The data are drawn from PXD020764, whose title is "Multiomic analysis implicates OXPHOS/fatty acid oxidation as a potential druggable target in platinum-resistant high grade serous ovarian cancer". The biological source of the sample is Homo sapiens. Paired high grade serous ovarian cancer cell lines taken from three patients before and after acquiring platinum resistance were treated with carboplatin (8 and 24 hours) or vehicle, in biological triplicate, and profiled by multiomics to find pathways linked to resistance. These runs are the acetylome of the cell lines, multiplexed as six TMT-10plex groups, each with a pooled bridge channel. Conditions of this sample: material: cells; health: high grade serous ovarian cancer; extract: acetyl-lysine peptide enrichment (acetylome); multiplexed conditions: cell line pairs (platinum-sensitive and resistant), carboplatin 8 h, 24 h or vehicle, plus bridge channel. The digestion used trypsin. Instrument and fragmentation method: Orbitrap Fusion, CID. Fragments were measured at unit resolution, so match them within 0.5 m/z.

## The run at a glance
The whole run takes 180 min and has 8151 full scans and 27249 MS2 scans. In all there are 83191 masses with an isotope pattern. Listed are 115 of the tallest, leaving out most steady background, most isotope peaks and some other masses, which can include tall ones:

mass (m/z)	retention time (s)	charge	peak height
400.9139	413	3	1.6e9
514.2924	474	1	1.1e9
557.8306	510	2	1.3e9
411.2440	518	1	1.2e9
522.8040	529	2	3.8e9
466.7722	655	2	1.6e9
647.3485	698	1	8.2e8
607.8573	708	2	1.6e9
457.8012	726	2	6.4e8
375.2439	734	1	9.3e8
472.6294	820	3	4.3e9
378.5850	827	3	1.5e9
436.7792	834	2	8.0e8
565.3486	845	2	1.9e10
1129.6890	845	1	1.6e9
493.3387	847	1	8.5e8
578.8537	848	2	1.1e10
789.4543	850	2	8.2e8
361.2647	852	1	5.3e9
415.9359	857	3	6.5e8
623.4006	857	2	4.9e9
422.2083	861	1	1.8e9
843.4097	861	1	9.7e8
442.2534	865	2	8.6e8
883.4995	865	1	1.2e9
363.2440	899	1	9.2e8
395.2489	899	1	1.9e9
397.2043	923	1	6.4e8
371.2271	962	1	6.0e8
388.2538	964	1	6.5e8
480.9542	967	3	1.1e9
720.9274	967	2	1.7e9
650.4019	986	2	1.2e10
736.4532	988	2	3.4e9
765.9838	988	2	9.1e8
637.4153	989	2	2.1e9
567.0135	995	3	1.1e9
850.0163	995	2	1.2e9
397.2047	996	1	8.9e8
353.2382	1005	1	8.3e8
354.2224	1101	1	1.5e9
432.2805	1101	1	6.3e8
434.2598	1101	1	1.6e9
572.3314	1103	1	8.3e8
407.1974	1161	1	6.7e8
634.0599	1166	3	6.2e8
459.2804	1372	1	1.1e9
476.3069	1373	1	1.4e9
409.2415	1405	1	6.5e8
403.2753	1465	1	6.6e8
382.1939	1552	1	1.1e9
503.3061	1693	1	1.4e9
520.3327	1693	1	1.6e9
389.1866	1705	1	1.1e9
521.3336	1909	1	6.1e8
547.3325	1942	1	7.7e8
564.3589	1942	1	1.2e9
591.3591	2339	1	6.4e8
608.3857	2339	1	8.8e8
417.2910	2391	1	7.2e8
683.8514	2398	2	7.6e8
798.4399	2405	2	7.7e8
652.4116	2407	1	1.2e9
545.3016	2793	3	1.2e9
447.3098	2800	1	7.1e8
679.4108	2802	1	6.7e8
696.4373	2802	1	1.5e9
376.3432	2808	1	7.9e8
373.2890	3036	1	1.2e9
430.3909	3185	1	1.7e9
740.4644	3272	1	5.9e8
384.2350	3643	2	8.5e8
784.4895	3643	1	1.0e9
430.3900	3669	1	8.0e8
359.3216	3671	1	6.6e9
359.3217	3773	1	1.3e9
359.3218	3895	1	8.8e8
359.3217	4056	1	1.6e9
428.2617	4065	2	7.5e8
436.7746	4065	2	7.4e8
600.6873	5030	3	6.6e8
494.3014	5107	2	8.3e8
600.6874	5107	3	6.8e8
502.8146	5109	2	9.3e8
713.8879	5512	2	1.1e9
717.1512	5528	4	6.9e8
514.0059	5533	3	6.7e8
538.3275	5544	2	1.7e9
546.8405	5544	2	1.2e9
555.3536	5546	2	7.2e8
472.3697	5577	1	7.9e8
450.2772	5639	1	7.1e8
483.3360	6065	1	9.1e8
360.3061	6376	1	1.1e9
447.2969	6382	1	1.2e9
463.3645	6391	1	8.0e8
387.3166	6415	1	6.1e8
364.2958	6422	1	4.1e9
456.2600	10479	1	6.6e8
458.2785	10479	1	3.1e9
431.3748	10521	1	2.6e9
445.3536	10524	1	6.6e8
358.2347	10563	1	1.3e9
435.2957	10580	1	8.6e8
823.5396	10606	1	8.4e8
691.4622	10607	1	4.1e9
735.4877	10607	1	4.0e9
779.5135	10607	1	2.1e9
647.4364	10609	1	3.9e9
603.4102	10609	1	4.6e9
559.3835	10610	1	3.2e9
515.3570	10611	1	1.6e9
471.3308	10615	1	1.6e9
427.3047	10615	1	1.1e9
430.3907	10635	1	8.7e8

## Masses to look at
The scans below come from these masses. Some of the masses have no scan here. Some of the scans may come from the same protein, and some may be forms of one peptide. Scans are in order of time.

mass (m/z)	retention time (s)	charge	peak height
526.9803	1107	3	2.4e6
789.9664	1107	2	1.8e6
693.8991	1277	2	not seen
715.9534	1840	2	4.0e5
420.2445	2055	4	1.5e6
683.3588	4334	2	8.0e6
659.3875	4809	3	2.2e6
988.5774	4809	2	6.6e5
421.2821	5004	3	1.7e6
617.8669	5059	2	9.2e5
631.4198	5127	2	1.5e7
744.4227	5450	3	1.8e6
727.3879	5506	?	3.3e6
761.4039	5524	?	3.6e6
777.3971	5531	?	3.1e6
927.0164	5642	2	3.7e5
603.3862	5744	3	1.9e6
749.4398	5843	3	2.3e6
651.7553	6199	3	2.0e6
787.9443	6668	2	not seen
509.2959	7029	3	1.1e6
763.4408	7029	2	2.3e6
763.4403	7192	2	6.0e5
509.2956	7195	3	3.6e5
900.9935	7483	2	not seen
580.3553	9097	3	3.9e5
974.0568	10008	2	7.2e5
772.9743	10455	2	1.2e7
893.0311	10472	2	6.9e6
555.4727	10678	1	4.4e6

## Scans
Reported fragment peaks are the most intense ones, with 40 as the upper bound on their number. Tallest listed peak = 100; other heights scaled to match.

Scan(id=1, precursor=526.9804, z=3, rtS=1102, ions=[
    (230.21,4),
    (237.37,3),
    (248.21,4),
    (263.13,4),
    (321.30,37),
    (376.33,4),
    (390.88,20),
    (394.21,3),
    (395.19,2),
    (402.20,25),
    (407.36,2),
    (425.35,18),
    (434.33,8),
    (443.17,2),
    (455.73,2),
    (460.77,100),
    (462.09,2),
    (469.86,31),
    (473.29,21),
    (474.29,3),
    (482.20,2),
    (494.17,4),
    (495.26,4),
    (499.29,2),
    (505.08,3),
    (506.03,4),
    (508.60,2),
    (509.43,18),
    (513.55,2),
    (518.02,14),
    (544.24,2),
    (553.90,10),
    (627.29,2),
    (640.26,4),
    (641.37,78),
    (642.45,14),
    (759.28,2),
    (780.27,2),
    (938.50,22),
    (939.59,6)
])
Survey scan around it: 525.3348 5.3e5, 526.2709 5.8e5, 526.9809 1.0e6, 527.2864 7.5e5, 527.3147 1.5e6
Peak assignments: 376.33 (y1 +K(+229.16)); 473.29 (y2 +P); 237.37 (y2^2); 641.37 (y4 +PA); 321.30 (y4^2); 390.88 (b5^2); 434.33 (b6^2 +S); 938.50 (b7 +A); 469.86 (b7^2); 518.02 (b8^2 +P); 553.90 (b9^2 +A); 425.35 (b6-H2O^2); 460.77 (b7-H2O^2); 509.43 (b8-H2O^2); 474.29 (y2 M+1); 642.45 (y4 M+1); 939.59 (b7 M+1)
Best candidate: (+229.16)-PDPAK(+42.01)SAPAPK(+229.16)
ID confidence: 99%
Other candidates: -
Protein: Histone H2B type 1-H (H2BC9, Q93079) (or a close relative)

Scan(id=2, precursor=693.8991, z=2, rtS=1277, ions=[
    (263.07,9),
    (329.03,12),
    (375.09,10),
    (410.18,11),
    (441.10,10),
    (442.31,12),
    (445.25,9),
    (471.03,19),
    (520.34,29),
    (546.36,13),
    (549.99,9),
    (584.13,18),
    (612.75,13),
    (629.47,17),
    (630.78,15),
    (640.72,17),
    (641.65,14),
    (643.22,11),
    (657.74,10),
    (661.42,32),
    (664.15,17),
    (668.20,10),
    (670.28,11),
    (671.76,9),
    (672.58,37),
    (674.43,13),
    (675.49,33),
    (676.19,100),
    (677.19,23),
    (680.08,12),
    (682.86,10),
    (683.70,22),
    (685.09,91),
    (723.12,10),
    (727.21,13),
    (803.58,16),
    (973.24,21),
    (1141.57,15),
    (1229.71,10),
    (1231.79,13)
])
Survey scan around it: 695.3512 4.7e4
Peak assignments: 375.09 (y3 +EAR); 973.24 (y8); 584.13 (b3 +(+229.16)-ALK(+42.01)); 1141.57 (b8); 471.03 (y4-H2O); 685.09 (precursor-H2O^2)
Best candidate: (+229.16)-ALK(+42.01)LNSNEAR
ID confidence: 90%
Other candidates: -
Protein: DNA-dependent protein kinase catalytic subunit (PRKDC, P78527)

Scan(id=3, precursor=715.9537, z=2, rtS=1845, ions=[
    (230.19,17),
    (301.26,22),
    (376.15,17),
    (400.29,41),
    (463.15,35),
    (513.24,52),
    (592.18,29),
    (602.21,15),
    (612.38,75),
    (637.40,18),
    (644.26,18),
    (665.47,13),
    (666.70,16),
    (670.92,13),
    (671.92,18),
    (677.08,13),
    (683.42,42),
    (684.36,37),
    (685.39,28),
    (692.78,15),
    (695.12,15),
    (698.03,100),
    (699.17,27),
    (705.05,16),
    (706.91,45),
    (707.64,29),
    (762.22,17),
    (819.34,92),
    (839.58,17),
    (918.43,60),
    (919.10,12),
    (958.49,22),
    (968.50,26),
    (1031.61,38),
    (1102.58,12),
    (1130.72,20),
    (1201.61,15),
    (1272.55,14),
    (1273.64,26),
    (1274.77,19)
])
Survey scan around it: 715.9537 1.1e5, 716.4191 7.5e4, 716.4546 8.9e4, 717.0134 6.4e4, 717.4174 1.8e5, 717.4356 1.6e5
Peak assignments: 376.15 (y1 +K(+229.16)); 463.15 (y2 +S); 592.18 (y3 +E); 762.22 (y4 +K(+42.01)); 819.34 (y5 +G); 918.43 (y6 +V); 1031.61 (y7 +I); 1130.72 (y8 +V); 301.26 (b1 +(+229.16)-A); 400.29 (b2 +V); 513.24 (b3 +I); 612.38 (b4 +V); 839.58 (b6 +GK(+42.01)); 968.50 (b7 +E); 706.91 (precursor-H2O^2)
Best candidate: (+229.16)-AVIVGK(+42.01)ESK(+229.16)
ID confidence: 99%
Other candidates: -
Protein: Cyclin-dependent kinase 13 (CDK13, Q14004)

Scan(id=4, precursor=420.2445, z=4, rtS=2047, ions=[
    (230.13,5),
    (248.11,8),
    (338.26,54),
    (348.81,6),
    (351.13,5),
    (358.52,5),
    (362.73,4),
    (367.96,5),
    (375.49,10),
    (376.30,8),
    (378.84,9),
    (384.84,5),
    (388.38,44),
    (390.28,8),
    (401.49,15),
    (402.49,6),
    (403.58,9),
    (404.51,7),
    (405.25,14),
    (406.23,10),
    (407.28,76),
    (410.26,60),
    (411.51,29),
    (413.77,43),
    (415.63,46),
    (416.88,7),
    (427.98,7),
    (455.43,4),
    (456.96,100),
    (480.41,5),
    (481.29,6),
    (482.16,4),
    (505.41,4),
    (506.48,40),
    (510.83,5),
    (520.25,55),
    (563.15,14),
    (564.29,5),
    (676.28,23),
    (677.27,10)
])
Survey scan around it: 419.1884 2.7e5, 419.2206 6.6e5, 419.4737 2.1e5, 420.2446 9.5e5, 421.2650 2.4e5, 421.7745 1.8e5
Peak assignments: no assignments
Best candidate: no reliable match

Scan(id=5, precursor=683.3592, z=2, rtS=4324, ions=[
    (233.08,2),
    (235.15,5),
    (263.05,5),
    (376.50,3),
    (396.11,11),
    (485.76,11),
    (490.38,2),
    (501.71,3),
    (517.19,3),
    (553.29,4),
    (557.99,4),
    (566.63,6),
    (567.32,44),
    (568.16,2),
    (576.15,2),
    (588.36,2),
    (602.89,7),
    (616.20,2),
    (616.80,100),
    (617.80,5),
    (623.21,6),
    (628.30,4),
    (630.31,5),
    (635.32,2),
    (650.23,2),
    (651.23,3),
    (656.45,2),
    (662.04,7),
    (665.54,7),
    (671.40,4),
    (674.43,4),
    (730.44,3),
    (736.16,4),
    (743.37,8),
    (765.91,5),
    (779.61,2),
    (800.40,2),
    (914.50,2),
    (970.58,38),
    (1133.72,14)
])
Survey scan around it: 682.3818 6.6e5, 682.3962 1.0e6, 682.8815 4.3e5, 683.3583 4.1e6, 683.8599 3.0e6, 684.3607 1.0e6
Peak assignments: 233.08 (y2 +VD); 396.11 (y3 +Y); 623.21 (y5 +GK(+42.01)); 736.16 (y6 +L); 517.19 (b3 +(+229.16)-DGD); 630.31 (b4 +I); 743.37 (b5 +L); 800.40 (b6 +G); 970.58 (b7 +K(+42.01)); 485.76 (b7^2); 1133.72 (b8 +Y); 567.32 (b8^2); 616.80 (b9^2 +V); 674.43 (precursor-H2O^2)
Best candidate: (+229.16)-DGDILGK(+42.01)YVD
ID confidence: 99%
Other candidates: -
Protein: 10 kDa heat shock protein, mitochondrial (HSPE1, P61604)

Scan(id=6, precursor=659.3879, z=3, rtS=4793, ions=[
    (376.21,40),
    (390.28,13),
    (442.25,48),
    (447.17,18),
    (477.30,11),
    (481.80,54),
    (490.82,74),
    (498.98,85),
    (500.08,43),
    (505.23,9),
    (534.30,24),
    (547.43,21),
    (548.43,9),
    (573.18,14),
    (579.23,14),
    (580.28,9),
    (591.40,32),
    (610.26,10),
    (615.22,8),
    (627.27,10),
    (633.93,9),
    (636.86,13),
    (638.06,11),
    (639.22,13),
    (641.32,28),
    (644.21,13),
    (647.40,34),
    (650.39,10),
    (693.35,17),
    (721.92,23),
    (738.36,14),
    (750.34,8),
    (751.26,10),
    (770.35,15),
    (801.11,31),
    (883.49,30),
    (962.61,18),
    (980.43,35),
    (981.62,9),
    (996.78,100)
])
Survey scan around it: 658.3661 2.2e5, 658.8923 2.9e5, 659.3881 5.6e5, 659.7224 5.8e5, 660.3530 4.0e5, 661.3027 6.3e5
Peak assignments: 376.21 (y1 +K(+229.16)); 477.30 (y2 +T); 534.30 (y3 +G); 591.40 (y4 +G); 980.43 (y7 +PEY); 490.82 (y7^2); 738.36 (y11^2); 770.35 (b5); 996.78 (b7 +LL); 498.98 (b7^2); 693.35 (b10^2 +PEY); 721.92 (b11^2 +G); 750.34 (b12^2 +G); 801.11 (b13^2 +T); 442.25 (b6^2 or y6^2); 547.43 (y8^2 or b8^2); 883.49 (y6 or b6); 981.62 (y7 M+1)
Best candidate: (+229.16)-VGDK(+42.01)VLLPEYGGTK(+229.16)
ID confidence: 99%
Other candidates: -
Protein: 10 kDa heat shock protein, mitochondrial (HSPE1, P61604)

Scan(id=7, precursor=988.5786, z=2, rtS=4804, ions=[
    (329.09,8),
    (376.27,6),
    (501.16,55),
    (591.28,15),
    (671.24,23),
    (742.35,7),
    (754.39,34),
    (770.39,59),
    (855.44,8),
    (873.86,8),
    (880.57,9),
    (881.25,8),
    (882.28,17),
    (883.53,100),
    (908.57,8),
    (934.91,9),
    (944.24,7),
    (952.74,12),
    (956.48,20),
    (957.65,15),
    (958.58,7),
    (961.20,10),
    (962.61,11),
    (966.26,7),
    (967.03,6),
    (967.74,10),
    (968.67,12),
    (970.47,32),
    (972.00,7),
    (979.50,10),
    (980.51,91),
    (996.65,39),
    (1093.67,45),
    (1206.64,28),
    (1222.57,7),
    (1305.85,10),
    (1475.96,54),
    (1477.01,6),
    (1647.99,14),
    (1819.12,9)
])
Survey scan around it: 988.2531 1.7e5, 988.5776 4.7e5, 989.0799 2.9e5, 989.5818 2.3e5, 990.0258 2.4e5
Same neutral mass as scan 6, in a different charge state and at about the same time. Shared peaks include scan 6's b5, b7, y1, y4 and y7.
Peak assignments: 376.27 (y1 +K(+229.16)); 591.28 (y4 +GGT); 754.39 (y5 +Y); 980.51 (y7 +PE); 1206.64 (y9 +LL); 1305.85 (y10 +V); 1475.96 (y11 +K(+42.01)); 1647.99 (y13 +GD); 329.09 (b1 +(+229.16)-V); 501.16 (b3 +GD); 671.24 (b4 +K(+42.01)); 770.39 (b5 +V); 996.65 (b7 +LL); 1222.57 (b9 +PE); 962.61 (y7-H2O); 742.35 (a5); 855.44 (a6); 968.67 (a7); 883.53 (y6 or b6); 1093.67 (y8 or b8); 1477.01 (y11 M+1)
Best candidate: (+229.16)-VGDK(+42.01)VLLPEYGGTK(+229.16)
ID confidence: 99%
Other candidates: -
Protein: 10 kDa heat shock protein, mitochondrial (HSPE1, P61604)

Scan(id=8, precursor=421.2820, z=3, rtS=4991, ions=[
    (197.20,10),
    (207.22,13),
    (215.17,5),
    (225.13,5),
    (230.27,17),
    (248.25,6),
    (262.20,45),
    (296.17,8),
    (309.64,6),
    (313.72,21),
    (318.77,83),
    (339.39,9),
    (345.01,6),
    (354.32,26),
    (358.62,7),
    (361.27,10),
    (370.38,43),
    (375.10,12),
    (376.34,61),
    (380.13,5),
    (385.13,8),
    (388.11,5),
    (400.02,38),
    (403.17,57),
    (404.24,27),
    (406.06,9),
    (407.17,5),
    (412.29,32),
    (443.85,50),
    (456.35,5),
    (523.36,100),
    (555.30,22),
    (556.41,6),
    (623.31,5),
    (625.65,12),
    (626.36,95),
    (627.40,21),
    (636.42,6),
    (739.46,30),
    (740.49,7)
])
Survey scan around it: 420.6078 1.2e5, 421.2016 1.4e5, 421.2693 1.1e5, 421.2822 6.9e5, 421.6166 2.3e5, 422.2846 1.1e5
Peak assignments: 376.34 (y1 +K(+229.16)); 523.36 (y2 +M(+15.99)); 262.20 (y2^2); 636.42 (y3 +L); 318.77 (y3^2); 354.32 (y4^2 +A); 456.35 (b2 +(+229.16)-LI); 555.30 (b3 +V); 626.36 (b4 +A); 313.72 (b4^2); 739.46 (b5 +L); 370.38 (b5^2); 443.85 (b6^2 +M(+15.99)); 361.27 (b5-H2O^2); 556.41 (b3 M+1); 627.40 (b4 M+1); 740.49 (b5 M+1)
Best candidate: (+229.16)-LIVALM(+15.99)K(+229.16)
ID confidence: 98%
Other candidates: -
Protein: Annexin A5 (ANXA5, P08758) (or a close relative)

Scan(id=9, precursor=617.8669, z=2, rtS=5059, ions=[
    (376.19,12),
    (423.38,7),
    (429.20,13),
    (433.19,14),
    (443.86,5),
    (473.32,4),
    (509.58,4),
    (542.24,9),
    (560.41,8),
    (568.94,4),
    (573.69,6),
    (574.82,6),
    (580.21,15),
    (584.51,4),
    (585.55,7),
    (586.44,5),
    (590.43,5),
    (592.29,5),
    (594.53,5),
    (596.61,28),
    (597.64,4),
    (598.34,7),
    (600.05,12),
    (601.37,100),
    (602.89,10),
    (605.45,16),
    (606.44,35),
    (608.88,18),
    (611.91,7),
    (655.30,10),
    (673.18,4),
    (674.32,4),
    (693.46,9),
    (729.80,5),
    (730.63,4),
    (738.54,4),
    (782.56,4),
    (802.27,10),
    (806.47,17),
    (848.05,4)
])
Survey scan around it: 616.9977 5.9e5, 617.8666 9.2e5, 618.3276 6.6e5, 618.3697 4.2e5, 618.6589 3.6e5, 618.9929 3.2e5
Peak assignments: 376.19 (y1 +K(+229.16)); 433.19 (y2 +G); 580.21 (y3 +F); 693.46 (y4 +I); 806.47 (y5 +L); 429.20 (b3 +(+42.01)-TDK(+42.01)); 542.24 (b4 +L); 655.30 (b5 +I); 802.27 (b6 +F); 608.88 (precursor-H2O^2)
Best candidate: (+42.01)-TDK(+42.01)LIFGK(+229.16)
ID confidence: 75%
Other candidates: -
Protein: T cell receptor delta joining 1 (TRDJ1, A0A075B706), if the peptide is right

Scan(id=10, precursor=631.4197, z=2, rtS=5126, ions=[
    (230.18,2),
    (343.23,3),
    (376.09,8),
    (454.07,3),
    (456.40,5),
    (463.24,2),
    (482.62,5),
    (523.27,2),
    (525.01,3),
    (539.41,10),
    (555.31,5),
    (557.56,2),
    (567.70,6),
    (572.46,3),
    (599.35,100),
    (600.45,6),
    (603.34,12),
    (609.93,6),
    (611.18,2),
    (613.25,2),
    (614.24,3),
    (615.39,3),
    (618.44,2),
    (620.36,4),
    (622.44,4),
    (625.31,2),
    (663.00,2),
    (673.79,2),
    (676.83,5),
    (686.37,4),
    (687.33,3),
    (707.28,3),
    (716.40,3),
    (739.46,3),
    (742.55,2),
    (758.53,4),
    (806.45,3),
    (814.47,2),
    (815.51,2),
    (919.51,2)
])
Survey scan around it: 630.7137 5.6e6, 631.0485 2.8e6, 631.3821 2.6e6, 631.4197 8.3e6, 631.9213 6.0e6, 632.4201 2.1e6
Same neutral mass as scan 8, in a different charge state, but 2 min later. The peaks in common include scan 8's b2, b3, b5, y1 and y2.
Peak assignments: 376.09 (y1 +K(+229.16)); 523.27 (y2 +M(+15.99)); 707.28 (y4 +AL); 806.45 (y5 +V); 919.51 (y6 +I); 343.23 (b1 +(+229.16)-L); 456.40 (b2 +I); 555.31 (b3 +V); 739.46 (b5 +AL); 622.44 (precursor-H2O^2)
Best candidate: (+229.16)-LIVALM(+15.99)K(+229.16)
ID confidence: 90%
Other candidates: -
Protein: Annexin A5 (ANXA5, P08758) (or a close relative)

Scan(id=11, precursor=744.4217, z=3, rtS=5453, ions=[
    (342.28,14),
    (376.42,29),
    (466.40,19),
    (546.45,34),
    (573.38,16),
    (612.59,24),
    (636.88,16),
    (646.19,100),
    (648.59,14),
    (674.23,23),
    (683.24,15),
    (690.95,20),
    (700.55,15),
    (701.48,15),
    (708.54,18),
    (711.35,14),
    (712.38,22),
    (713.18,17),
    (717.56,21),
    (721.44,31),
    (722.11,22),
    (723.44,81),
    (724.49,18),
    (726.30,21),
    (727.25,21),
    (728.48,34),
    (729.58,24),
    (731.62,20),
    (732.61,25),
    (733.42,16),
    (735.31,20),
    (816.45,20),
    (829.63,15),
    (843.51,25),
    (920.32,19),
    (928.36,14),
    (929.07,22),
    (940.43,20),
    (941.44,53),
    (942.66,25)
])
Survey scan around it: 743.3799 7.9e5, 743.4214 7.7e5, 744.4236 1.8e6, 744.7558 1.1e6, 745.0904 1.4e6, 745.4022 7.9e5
Peak assignments: 376.42 (y1 +K(+229.16)); 546.45 (y2 +K(+42.01)); 683.24 (y3 +H); 342.28 (y3^2); 466.40 (y5^2 +FT); 646.19 (y8^2 +PFD); 573.38 (b3 +(+229.16)-ETI); 674.23 (b4 +T); 941.44 (b7 +APV); 843.51 (b13^2)
Best candidate: (+229.16)-ETITAPVPFDFTHK(+42.01)K(+229.16)
ID confidence: 99%
Other candidates: -
Protein: Elongation factor G, mitochondrial (GFM1, Q96RP9)

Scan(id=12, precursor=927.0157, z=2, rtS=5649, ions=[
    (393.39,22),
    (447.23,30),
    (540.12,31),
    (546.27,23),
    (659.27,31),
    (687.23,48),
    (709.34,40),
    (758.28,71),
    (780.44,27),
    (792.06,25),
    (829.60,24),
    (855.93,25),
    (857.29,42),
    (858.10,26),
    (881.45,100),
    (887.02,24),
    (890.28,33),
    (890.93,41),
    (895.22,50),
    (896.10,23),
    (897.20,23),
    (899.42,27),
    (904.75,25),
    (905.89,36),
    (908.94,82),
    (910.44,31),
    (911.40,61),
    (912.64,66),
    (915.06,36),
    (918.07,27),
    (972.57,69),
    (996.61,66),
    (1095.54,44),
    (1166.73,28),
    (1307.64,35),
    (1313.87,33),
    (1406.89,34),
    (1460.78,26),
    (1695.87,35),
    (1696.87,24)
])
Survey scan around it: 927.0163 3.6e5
Peak assignments: 447.23 (y2 +AK(+229.16)); 546.27 (y3 +V); 709.34 (y4 +Y); 780.44 (y5 +A); 881.45 (y6 +T); 996.61 (y7 +D); 1095.54 (y8 +V); 1166.73 (y9 +A); 1313.87 (y10 +F); 1460.78 (y11 +F); 393.39 (b1 +(+229.16)-Y); 540.12 (b2 +F); 687.23 (b3 +F); 758.28 (b4 +A); 857.29 (b5 +V); 972.57 (b6 +D); 1307.64 (b9 +TAY); 1406.89 (b10 +V); 659.27 (a3); 829.60 (a5); 918.07 (precursor-H2O^2); 858.10 (b5 M+1)
Best candidate: (+229.16)-YFFAVDTAYVAK(+229.16)
ID confidence: 99%
Other candidates: -
Protein: Protein YIF1A (YIF1A, O95070)

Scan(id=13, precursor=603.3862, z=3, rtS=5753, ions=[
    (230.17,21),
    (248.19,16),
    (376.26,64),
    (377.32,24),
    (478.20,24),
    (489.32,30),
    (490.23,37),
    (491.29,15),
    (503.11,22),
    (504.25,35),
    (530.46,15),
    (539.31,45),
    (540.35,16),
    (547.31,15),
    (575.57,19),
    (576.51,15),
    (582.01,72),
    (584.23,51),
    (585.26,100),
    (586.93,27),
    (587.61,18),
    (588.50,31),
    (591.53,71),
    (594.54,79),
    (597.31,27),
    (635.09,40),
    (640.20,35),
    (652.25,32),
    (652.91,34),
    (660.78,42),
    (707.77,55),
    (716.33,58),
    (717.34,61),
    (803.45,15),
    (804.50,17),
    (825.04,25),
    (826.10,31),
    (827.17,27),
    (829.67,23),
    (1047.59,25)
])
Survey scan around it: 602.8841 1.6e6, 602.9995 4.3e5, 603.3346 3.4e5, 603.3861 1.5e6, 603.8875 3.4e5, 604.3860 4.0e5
Peak assignments: no assignments
Best candidate: unidentified

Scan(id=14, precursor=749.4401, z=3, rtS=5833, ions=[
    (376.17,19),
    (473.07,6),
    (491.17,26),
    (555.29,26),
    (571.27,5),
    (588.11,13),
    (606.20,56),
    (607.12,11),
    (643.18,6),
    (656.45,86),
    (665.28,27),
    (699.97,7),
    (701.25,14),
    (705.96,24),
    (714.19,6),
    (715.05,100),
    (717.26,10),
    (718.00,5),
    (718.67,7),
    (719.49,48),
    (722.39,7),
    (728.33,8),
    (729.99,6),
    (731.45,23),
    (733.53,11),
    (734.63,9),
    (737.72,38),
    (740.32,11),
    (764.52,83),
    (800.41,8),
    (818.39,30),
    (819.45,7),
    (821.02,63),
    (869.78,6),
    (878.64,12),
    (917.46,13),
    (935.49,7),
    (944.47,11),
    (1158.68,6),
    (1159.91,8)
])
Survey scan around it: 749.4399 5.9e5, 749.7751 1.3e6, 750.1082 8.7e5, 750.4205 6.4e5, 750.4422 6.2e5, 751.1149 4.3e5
Peak assignments: 376.17 (y1 +K(+229.16)); 491.17 (y2 +D); 606.20 (y3 +D); 719.49 (y4 +L); 818.39 (y5 +V); 917.46 (y6 +V); 733.53 (y11^2); 555.29 (b3 +(+229.16)-VLL); 944.47 (b6 +PEY); 665.28 (b10^2); 715.05 (b11^2 +V); 764.52 (b12^2 +V); 821.02 (b13^2 +L); 878.64 (b14^2 +D); 701.25 (y4-H2O); 800.41 (y5-H2O); 571.27 (b9-H2O^2); 656.45 (b10-H2O^2); 705.96 (b11-H2O^2); 607.12 (y3 M+1); 819.45 (y5 M+1)
Best candidate: (+229.16)-VLLPEYGGTK(+42.01)VVLDDK(+229.16)
ID confidence: 99%
Other candidates: -
Protein: 10 kDa heat shock protein, mitochondrial (HSPE1, P61604)

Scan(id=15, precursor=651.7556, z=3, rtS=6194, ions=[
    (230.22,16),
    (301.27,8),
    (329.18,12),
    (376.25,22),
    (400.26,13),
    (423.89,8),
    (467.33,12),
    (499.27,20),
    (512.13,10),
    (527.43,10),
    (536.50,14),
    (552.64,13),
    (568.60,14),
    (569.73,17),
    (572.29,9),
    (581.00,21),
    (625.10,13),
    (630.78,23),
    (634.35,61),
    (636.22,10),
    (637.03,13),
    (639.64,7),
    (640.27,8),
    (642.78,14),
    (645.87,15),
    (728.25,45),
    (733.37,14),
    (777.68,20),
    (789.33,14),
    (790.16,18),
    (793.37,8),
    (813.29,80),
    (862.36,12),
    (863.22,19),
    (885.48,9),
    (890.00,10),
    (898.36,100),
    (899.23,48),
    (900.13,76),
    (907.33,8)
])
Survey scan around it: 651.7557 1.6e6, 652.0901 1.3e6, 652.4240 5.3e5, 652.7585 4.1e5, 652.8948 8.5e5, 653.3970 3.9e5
Peak assignments: 376.25 (y1 +K(+229.16)); 733.37 (y2 +K(+229.16)); 423.89 (y3^2 +I); 467.33 (y4^2 +S); 552.64 (y6^2 +GL); 581.00 (y7^2 +G); 728.25 (y9^2 +FF); 777.68 (y10^2 +V); 813.29 (y11^2 +A); 329.18 (b1 +(+229.16)-V); 400.26 (b2 +A); 499.27 (b3 +V); 793.37 (b5 +FF); 907.33 (b7 +GG); 789.33 (b11^2); 301.27 (a1)
Best candidate: (+229.16)-VAVFFGGLSIK(+229.16)K(+229.16)
ID confidence: 99%
Other candidates: -
Protein: Spliceosome RNA helicase DDX39B (DDX39B, Q13838)

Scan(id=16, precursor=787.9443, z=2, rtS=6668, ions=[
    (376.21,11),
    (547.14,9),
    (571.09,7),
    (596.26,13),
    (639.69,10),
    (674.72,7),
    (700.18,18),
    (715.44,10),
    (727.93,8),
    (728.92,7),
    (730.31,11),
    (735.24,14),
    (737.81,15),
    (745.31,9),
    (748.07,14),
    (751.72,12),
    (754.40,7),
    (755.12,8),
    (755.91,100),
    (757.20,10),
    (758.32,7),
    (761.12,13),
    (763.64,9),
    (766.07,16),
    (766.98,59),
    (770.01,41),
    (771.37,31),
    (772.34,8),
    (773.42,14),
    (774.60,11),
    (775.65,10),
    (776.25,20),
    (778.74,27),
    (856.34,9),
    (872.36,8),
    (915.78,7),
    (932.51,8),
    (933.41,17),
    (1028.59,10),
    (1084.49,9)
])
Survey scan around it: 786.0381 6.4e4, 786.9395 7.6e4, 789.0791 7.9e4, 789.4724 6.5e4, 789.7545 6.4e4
Peak assignments: 376.21 (y1 +K(+229.16)); 700.18 (b6); 771.37 (b7 +A); 1084.49 (b10 +LAE); 754.40 (b7-NH3); 778.74 (precursor-H2O^2); 772.34 (b7 M+1)
Best candidate: (+229.16)-GTSGPAALAEDK(+229.16)
ID confidence: 40%
Other candidates: -
Protein: Tubby protein homolog (TUB, P50607), if the peptide is right

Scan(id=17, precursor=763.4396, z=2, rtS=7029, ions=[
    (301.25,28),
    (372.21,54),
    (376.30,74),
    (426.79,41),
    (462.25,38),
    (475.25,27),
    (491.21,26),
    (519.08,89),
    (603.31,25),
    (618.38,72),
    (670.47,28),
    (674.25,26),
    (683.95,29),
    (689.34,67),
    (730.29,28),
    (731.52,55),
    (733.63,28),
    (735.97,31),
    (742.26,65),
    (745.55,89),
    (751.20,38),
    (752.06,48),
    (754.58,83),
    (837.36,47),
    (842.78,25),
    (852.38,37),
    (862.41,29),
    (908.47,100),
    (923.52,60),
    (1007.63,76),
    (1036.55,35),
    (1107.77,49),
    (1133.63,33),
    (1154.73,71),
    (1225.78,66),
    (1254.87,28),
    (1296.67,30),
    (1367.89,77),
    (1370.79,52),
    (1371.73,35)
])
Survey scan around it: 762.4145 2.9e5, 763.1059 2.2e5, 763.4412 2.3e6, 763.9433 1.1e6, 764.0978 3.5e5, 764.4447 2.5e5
Peak assignments: 603.31 (y5); 674.25 (y6 +A); 837.36 (y7 +Y); 908.47 (y8 +A); 1007.63 (y9 +V); 1154.73 (y10 +F); 1225.78 (y11 +A); 301.25 (b1 +(+229.16)-A); 372.21 (b2 +A); 519.08 (b3 +F); 618.38 (b4 +V); 689.34 (b5 +A); 852.38 (b6 +Y); 923.52 (b7 +A); 1036.55 (b8 +L); 1107.77 (b9 +A); 1254.87 (b10 +F); 491.21 (a3); 754.58 (precursor-H2O^2)
Best candidate: (+229.16)-AAFVAYALAFPR
ID confidence: 99%
Other candidates: -
Protein: Nicotinate phosphoribosyltransferase (NAPRT, Q6XQN6)

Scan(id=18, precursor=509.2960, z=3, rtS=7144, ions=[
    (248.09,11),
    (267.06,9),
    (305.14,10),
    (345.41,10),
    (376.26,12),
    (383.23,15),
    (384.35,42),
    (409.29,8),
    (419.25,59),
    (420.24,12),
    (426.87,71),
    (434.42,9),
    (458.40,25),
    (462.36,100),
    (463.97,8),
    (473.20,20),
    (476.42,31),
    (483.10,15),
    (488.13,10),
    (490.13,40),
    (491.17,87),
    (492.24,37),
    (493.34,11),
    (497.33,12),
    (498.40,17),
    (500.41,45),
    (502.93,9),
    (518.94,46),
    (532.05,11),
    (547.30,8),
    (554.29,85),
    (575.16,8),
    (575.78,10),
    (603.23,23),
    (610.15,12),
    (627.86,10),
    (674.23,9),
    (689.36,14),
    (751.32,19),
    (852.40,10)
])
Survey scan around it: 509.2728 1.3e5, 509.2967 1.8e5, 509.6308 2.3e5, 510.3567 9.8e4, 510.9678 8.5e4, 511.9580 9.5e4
The same neutral mass as scan 17, in a different charge state, but 2 min later. Shared peaks include scan 17's b5, b6, y5 and y6.
Peak assignments: 490.13 (y4); 603.23 (y5 +L); 674.23 (y6 +A); 689.36 (b5); 852.40 (b6 +Y); 426.87 (b6^2); 462.36 (b7^2 +A); 518.94 (b8^2 +L); 554.29 (b9^2 +A); 627.86 (b10^2 +F); 491.17 (a3); 419.25 (y7^2 or y3)
Best candidate: (+229.16)-AAFVAYALAFPR
ID confidence: 99%
Other candidates: -
Protein: Nicotinate phosphoribosyltransferase (NAPRT, Q6XQN6)

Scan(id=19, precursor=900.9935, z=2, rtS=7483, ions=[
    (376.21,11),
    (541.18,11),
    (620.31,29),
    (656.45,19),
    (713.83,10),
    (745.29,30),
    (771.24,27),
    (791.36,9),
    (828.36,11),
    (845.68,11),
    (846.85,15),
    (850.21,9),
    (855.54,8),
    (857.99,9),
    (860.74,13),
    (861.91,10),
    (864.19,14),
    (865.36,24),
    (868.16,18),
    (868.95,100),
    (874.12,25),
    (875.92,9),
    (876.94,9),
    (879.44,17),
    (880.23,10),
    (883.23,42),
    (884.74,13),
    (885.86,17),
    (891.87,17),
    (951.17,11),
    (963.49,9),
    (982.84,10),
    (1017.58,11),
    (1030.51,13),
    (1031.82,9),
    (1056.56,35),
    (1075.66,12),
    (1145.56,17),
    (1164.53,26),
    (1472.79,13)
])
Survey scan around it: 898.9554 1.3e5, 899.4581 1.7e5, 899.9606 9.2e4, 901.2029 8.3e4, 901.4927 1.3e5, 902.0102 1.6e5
Peak assignments: 745.29 (y5); 1030.51 (y7 +K(+42.01)D); 1145.56 (y8 +D); 1472.79 (y11 +VLD); 656.45 (b4); 1056.56 (b7 +DK(+42.01)D); 891.87 (precursor-H2O^2)
Best candidate: (+229.16)-VVLDDK(+42.01)DYFLFR
ID confidence: 99%
Other candidates: -
Protein: 10 kDa heat shock protein, mitochondrial (HSPE1, P61604)

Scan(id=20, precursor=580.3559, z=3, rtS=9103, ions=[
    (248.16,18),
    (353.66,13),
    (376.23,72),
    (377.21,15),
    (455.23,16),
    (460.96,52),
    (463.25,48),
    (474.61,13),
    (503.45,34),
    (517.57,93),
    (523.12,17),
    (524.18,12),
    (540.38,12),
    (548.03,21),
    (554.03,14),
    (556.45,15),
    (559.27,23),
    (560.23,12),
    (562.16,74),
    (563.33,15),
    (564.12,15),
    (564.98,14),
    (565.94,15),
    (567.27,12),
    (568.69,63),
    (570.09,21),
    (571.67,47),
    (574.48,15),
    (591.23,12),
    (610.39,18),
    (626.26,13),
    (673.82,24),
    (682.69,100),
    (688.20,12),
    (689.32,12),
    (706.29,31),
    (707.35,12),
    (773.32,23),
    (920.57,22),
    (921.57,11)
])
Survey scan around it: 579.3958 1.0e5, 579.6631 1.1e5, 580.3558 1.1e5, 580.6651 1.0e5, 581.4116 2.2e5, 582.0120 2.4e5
Peak assignments: 376.23 (y1 +K(+229.16)); 463.25 (y2 +S); 591.23 (y3 +Q); 706.29 (y4 +D); 353.66 (y4^2); 626.26 (b3 +(+229.16)-LIK(+42.01)); 773.32 (b4 +F); 920.57 (b5 +F); 460.96 (b5^2); 517.57 (b6^2 +I); 682.69 (b9^2 +DQS); 689.32 (y4-NH3); 565.94 (b7-H2O^2); 377.21 (y1 M+1); 707.35 (y4 M+1); 921.57 (b5 M+1)
Best candidate: (+229.16)-LIK(+42.01)FFIDQSK(+229.16)
ID confidence: 99%
Other candidates: -
Protein: Heat shock protein 75 kDa, mitochondrial (TRAP1, Q12931)

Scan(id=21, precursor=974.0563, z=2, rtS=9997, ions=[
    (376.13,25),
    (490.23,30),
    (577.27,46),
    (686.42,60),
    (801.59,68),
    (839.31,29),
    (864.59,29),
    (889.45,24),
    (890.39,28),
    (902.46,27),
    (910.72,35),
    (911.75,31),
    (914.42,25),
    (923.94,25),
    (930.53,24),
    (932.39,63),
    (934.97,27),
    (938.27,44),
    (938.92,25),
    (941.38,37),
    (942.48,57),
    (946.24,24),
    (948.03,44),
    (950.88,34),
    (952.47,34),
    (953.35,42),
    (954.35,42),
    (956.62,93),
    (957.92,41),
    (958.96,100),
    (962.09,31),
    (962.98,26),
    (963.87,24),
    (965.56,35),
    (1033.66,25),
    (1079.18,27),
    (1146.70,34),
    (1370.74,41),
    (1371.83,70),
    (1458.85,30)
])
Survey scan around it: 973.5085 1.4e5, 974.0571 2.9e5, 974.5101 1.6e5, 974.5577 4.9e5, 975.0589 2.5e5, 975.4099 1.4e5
Peak assignments: 376.13 (y1 +K(+229.16)); 1033.66 (y7); 1146.70 (y8 +L); 686.42 (b4); 801.59 (b5 +D); 914.42 (b6 +L)
Best candidate: (+229.16)-DLLDDLK(+42.01)SELTGK(+229.16)
ID confidence: 90%
Other candidates: -
Protein: Annexin A5 (ANXA5, P08758)

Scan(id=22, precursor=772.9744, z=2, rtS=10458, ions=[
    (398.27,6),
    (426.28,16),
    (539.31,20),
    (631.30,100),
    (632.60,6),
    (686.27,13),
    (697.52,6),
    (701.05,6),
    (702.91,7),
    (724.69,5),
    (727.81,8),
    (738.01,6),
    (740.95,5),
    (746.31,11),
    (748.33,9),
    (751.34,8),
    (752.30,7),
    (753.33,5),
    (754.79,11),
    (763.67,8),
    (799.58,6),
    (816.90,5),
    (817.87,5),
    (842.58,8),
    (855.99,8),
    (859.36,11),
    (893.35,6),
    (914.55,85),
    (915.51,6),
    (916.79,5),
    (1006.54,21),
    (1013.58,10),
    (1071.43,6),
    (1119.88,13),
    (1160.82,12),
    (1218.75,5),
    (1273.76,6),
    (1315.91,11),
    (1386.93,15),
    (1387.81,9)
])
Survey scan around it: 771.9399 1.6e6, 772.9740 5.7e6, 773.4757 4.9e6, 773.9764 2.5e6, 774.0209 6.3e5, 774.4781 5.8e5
Peak assignments: 631.30 (y5); 746.31 (y6 +D); 859.36 (y7 +L); 1006.54 (y8 +F); 1218.75 (y10 +VI); 426.28 (b2 +(+229.16)-PV); 539.31 (b3 +I); 686.27 (b4 +F); 799.58 (b5 +L); 914.55 (b6 +D); 1013.58 (b7 +V); 1160.82 (b8 +F); 1273.76 (b9 +L); 842.58 (y7-NH3); 398.27 (a2); 915.51 (b6 M+1)
Best candidate: (+229.16)-PVIFLDVFLPR
ID confidence: 99%
Other candidates: -
Protein: DNA-dependent protein kinase catalytic subunit (PRKDC, P78527)

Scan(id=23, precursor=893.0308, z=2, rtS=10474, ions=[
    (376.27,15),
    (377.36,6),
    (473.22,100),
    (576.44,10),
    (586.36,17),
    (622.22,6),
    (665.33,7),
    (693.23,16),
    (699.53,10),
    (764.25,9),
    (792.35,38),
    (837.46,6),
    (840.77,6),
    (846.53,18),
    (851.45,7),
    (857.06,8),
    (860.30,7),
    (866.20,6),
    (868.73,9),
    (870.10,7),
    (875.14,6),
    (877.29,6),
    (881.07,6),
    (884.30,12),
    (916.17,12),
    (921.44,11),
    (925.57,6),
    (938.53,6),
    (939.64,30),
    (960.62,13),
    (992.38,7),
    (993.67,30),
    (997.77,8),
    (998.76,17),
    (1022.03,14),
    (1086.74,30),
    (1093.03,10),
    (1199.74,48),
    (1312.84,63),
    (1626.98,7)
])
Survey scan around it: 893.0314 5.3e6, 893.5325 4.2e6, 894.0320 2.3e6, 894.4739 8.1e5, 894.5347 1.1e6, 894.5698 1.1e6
Peak assignments: 376.27 (y1 +K(+229.16)); 473.22 (y2 +P); 586.36 (y3 +L); 699.53 (y4 +L); 846.53 (y5 +F); 993.67 (y6 +F); 1093.03 (y7 +V); 622.22 (b3 +(+229.16)-FMN); 693.23 (b4 +A); 792.35 (b5 +V); 939.64 (b6 +F); 1086.74 (b7 +F); 1199.74 (b8 +L); 1312.84 (b9 +L); 921.44 (b6-H2O); 665.33 (a4); 884.30 (precursor-H2O^2)
Best candidate: (+229.16)-FMNAVFFLLPK(+229.16)
ID confidence: 99%
Other candidates: -
Protein: DNA-dependent protein kinase catalytic subunit (PRKDC, P78527)

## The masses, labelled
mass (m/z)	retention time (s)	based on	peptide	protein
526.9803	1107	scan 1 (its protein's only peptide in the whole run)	(+229.16)-PDPAK(+42.01)SAPAPK(+229.16)	H2BC9 (or a close relative) (rests on one peptide)
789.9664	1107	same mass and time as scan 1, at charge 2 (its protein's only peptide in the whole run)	(+229.16)-PDPAK(+42.01)SAPAPK(+229.16)	H2BC9 (or a close relative) (rests on one peptide)
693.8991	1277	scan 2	(+229.16)-ALK(+42.01)LNSNEAR	PRKDC
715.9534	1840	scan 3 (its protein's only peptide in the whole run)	(+229.16)-AVIVGK(+42.01)ESK(+229.16)	CDK13 (rests on one peptide)
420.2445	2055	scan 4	no label	-
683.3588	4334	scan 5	(+229.16)-DGDILGK(+42.01)YVD	HSPE1
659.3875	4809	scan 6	(+229.16)-VGDK(+42.01)VLLPEYGGTK(+229.16)	HSPE1
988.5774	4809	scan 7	(+229.16)-VGDK(+42.01)VLLPEYGGTK(+229.16)	HSPE1
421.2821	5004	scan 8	(+229.16)-LIVALM(+15.99)K(+229.16)	ANXA5 (or a close relative)
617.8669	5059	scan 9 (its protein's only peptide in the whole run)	(+42.01)-TDK(+42.01)LIFGK(+229.16) (uncertain)	TRDJ1, if the peptide is right (rests on one peptide)
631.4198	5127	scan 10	(+229.16)-LIVALM(+15.99)K(+229.16)	ANXA5 (or a close relative)
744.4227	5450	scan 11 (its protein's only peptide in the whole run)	(+229.16)-ETITAPVPFDFTHK(+42.01)K(+229.16)	GFM1 (rests on one peptide)
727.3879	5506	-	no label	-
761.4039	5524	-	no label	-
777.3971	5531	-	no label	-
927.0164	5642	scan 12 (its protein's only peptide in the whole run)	(+229.16)-YFFAVDTAYVAK(+229.16)	YIF1A (rests on one peptide)
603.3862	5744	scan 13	no label	-
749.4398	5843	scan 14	(+229.16)-VLLPEYGGTK(+42.01)VVLDDK(+229.16)	HSPE1
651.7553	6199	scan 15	(+229.16)-VAVFFGGLSIK(+229.16)K(+229.16)	DDX39B
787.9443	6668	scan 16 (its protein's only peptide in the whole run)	(+229.16)-GTSGPAALAEDK(+229.16) (only a guess)	TUB, if the peptide is right (rests on one peptide)
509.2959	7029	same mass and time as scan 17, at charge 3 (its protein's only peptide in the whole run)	(+229.16)-AAFVAYALAFPR	NAPRT (rests on one peptide)
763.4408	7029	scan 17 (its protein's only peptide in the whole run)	(+229.16)-AAFVAYALAFPR	NAPRT (rests on one peptide)
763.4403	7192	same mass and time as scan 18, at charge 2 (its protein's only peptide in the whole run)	(+229.16)-AAFVAYALAFPR	NAPRT (rests on one peptide)
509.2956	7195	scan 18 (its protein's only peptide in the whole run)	(+229.16)-AAFVAYALAFPR	NAPRT (rests on one peptide)
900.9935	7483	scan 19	(+229.16)-VVLDDK(+42.01)DYFLFR	HSPE1
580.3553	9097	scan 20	(+229.16)-LIK(+42.01)FFIDQSK(+229.16)	TRAP1
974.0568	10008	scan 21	(+229.16)-DLLDDLK(+42.01)SELTGK(+229.16)	ANXA5
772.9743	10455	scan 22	(+229.16)-PVIFLDVFLPR	PRKDC
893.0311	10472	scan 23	(+229.16)-FMNAVFFLLPK(+229.16)	PRKDC
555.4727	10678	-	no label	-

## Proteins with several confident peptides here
- Scans 2, 22 and 23: 3 peptides of DNA-dependent protein kinase catalytic subunit (PRKDC, P78527). These scans cover residues 903-913, 2378-2388 and 3453-3462 of its 4128 residues.
- Scans 5, 6, 7, 14 and 19: 4 peptides of 10 kDa heat shock protein, mitochondrial (HSPE1, P61604). These scans cover residues 67-102 of its 102 residues.
- Scans 8, 10 and 21: 2 peptides of Annexin A5 (ANXA5, P08758). These scans cover residues 64-76 and 80-86 of its 320 residues. 1 of the peptides could also come from a close relative.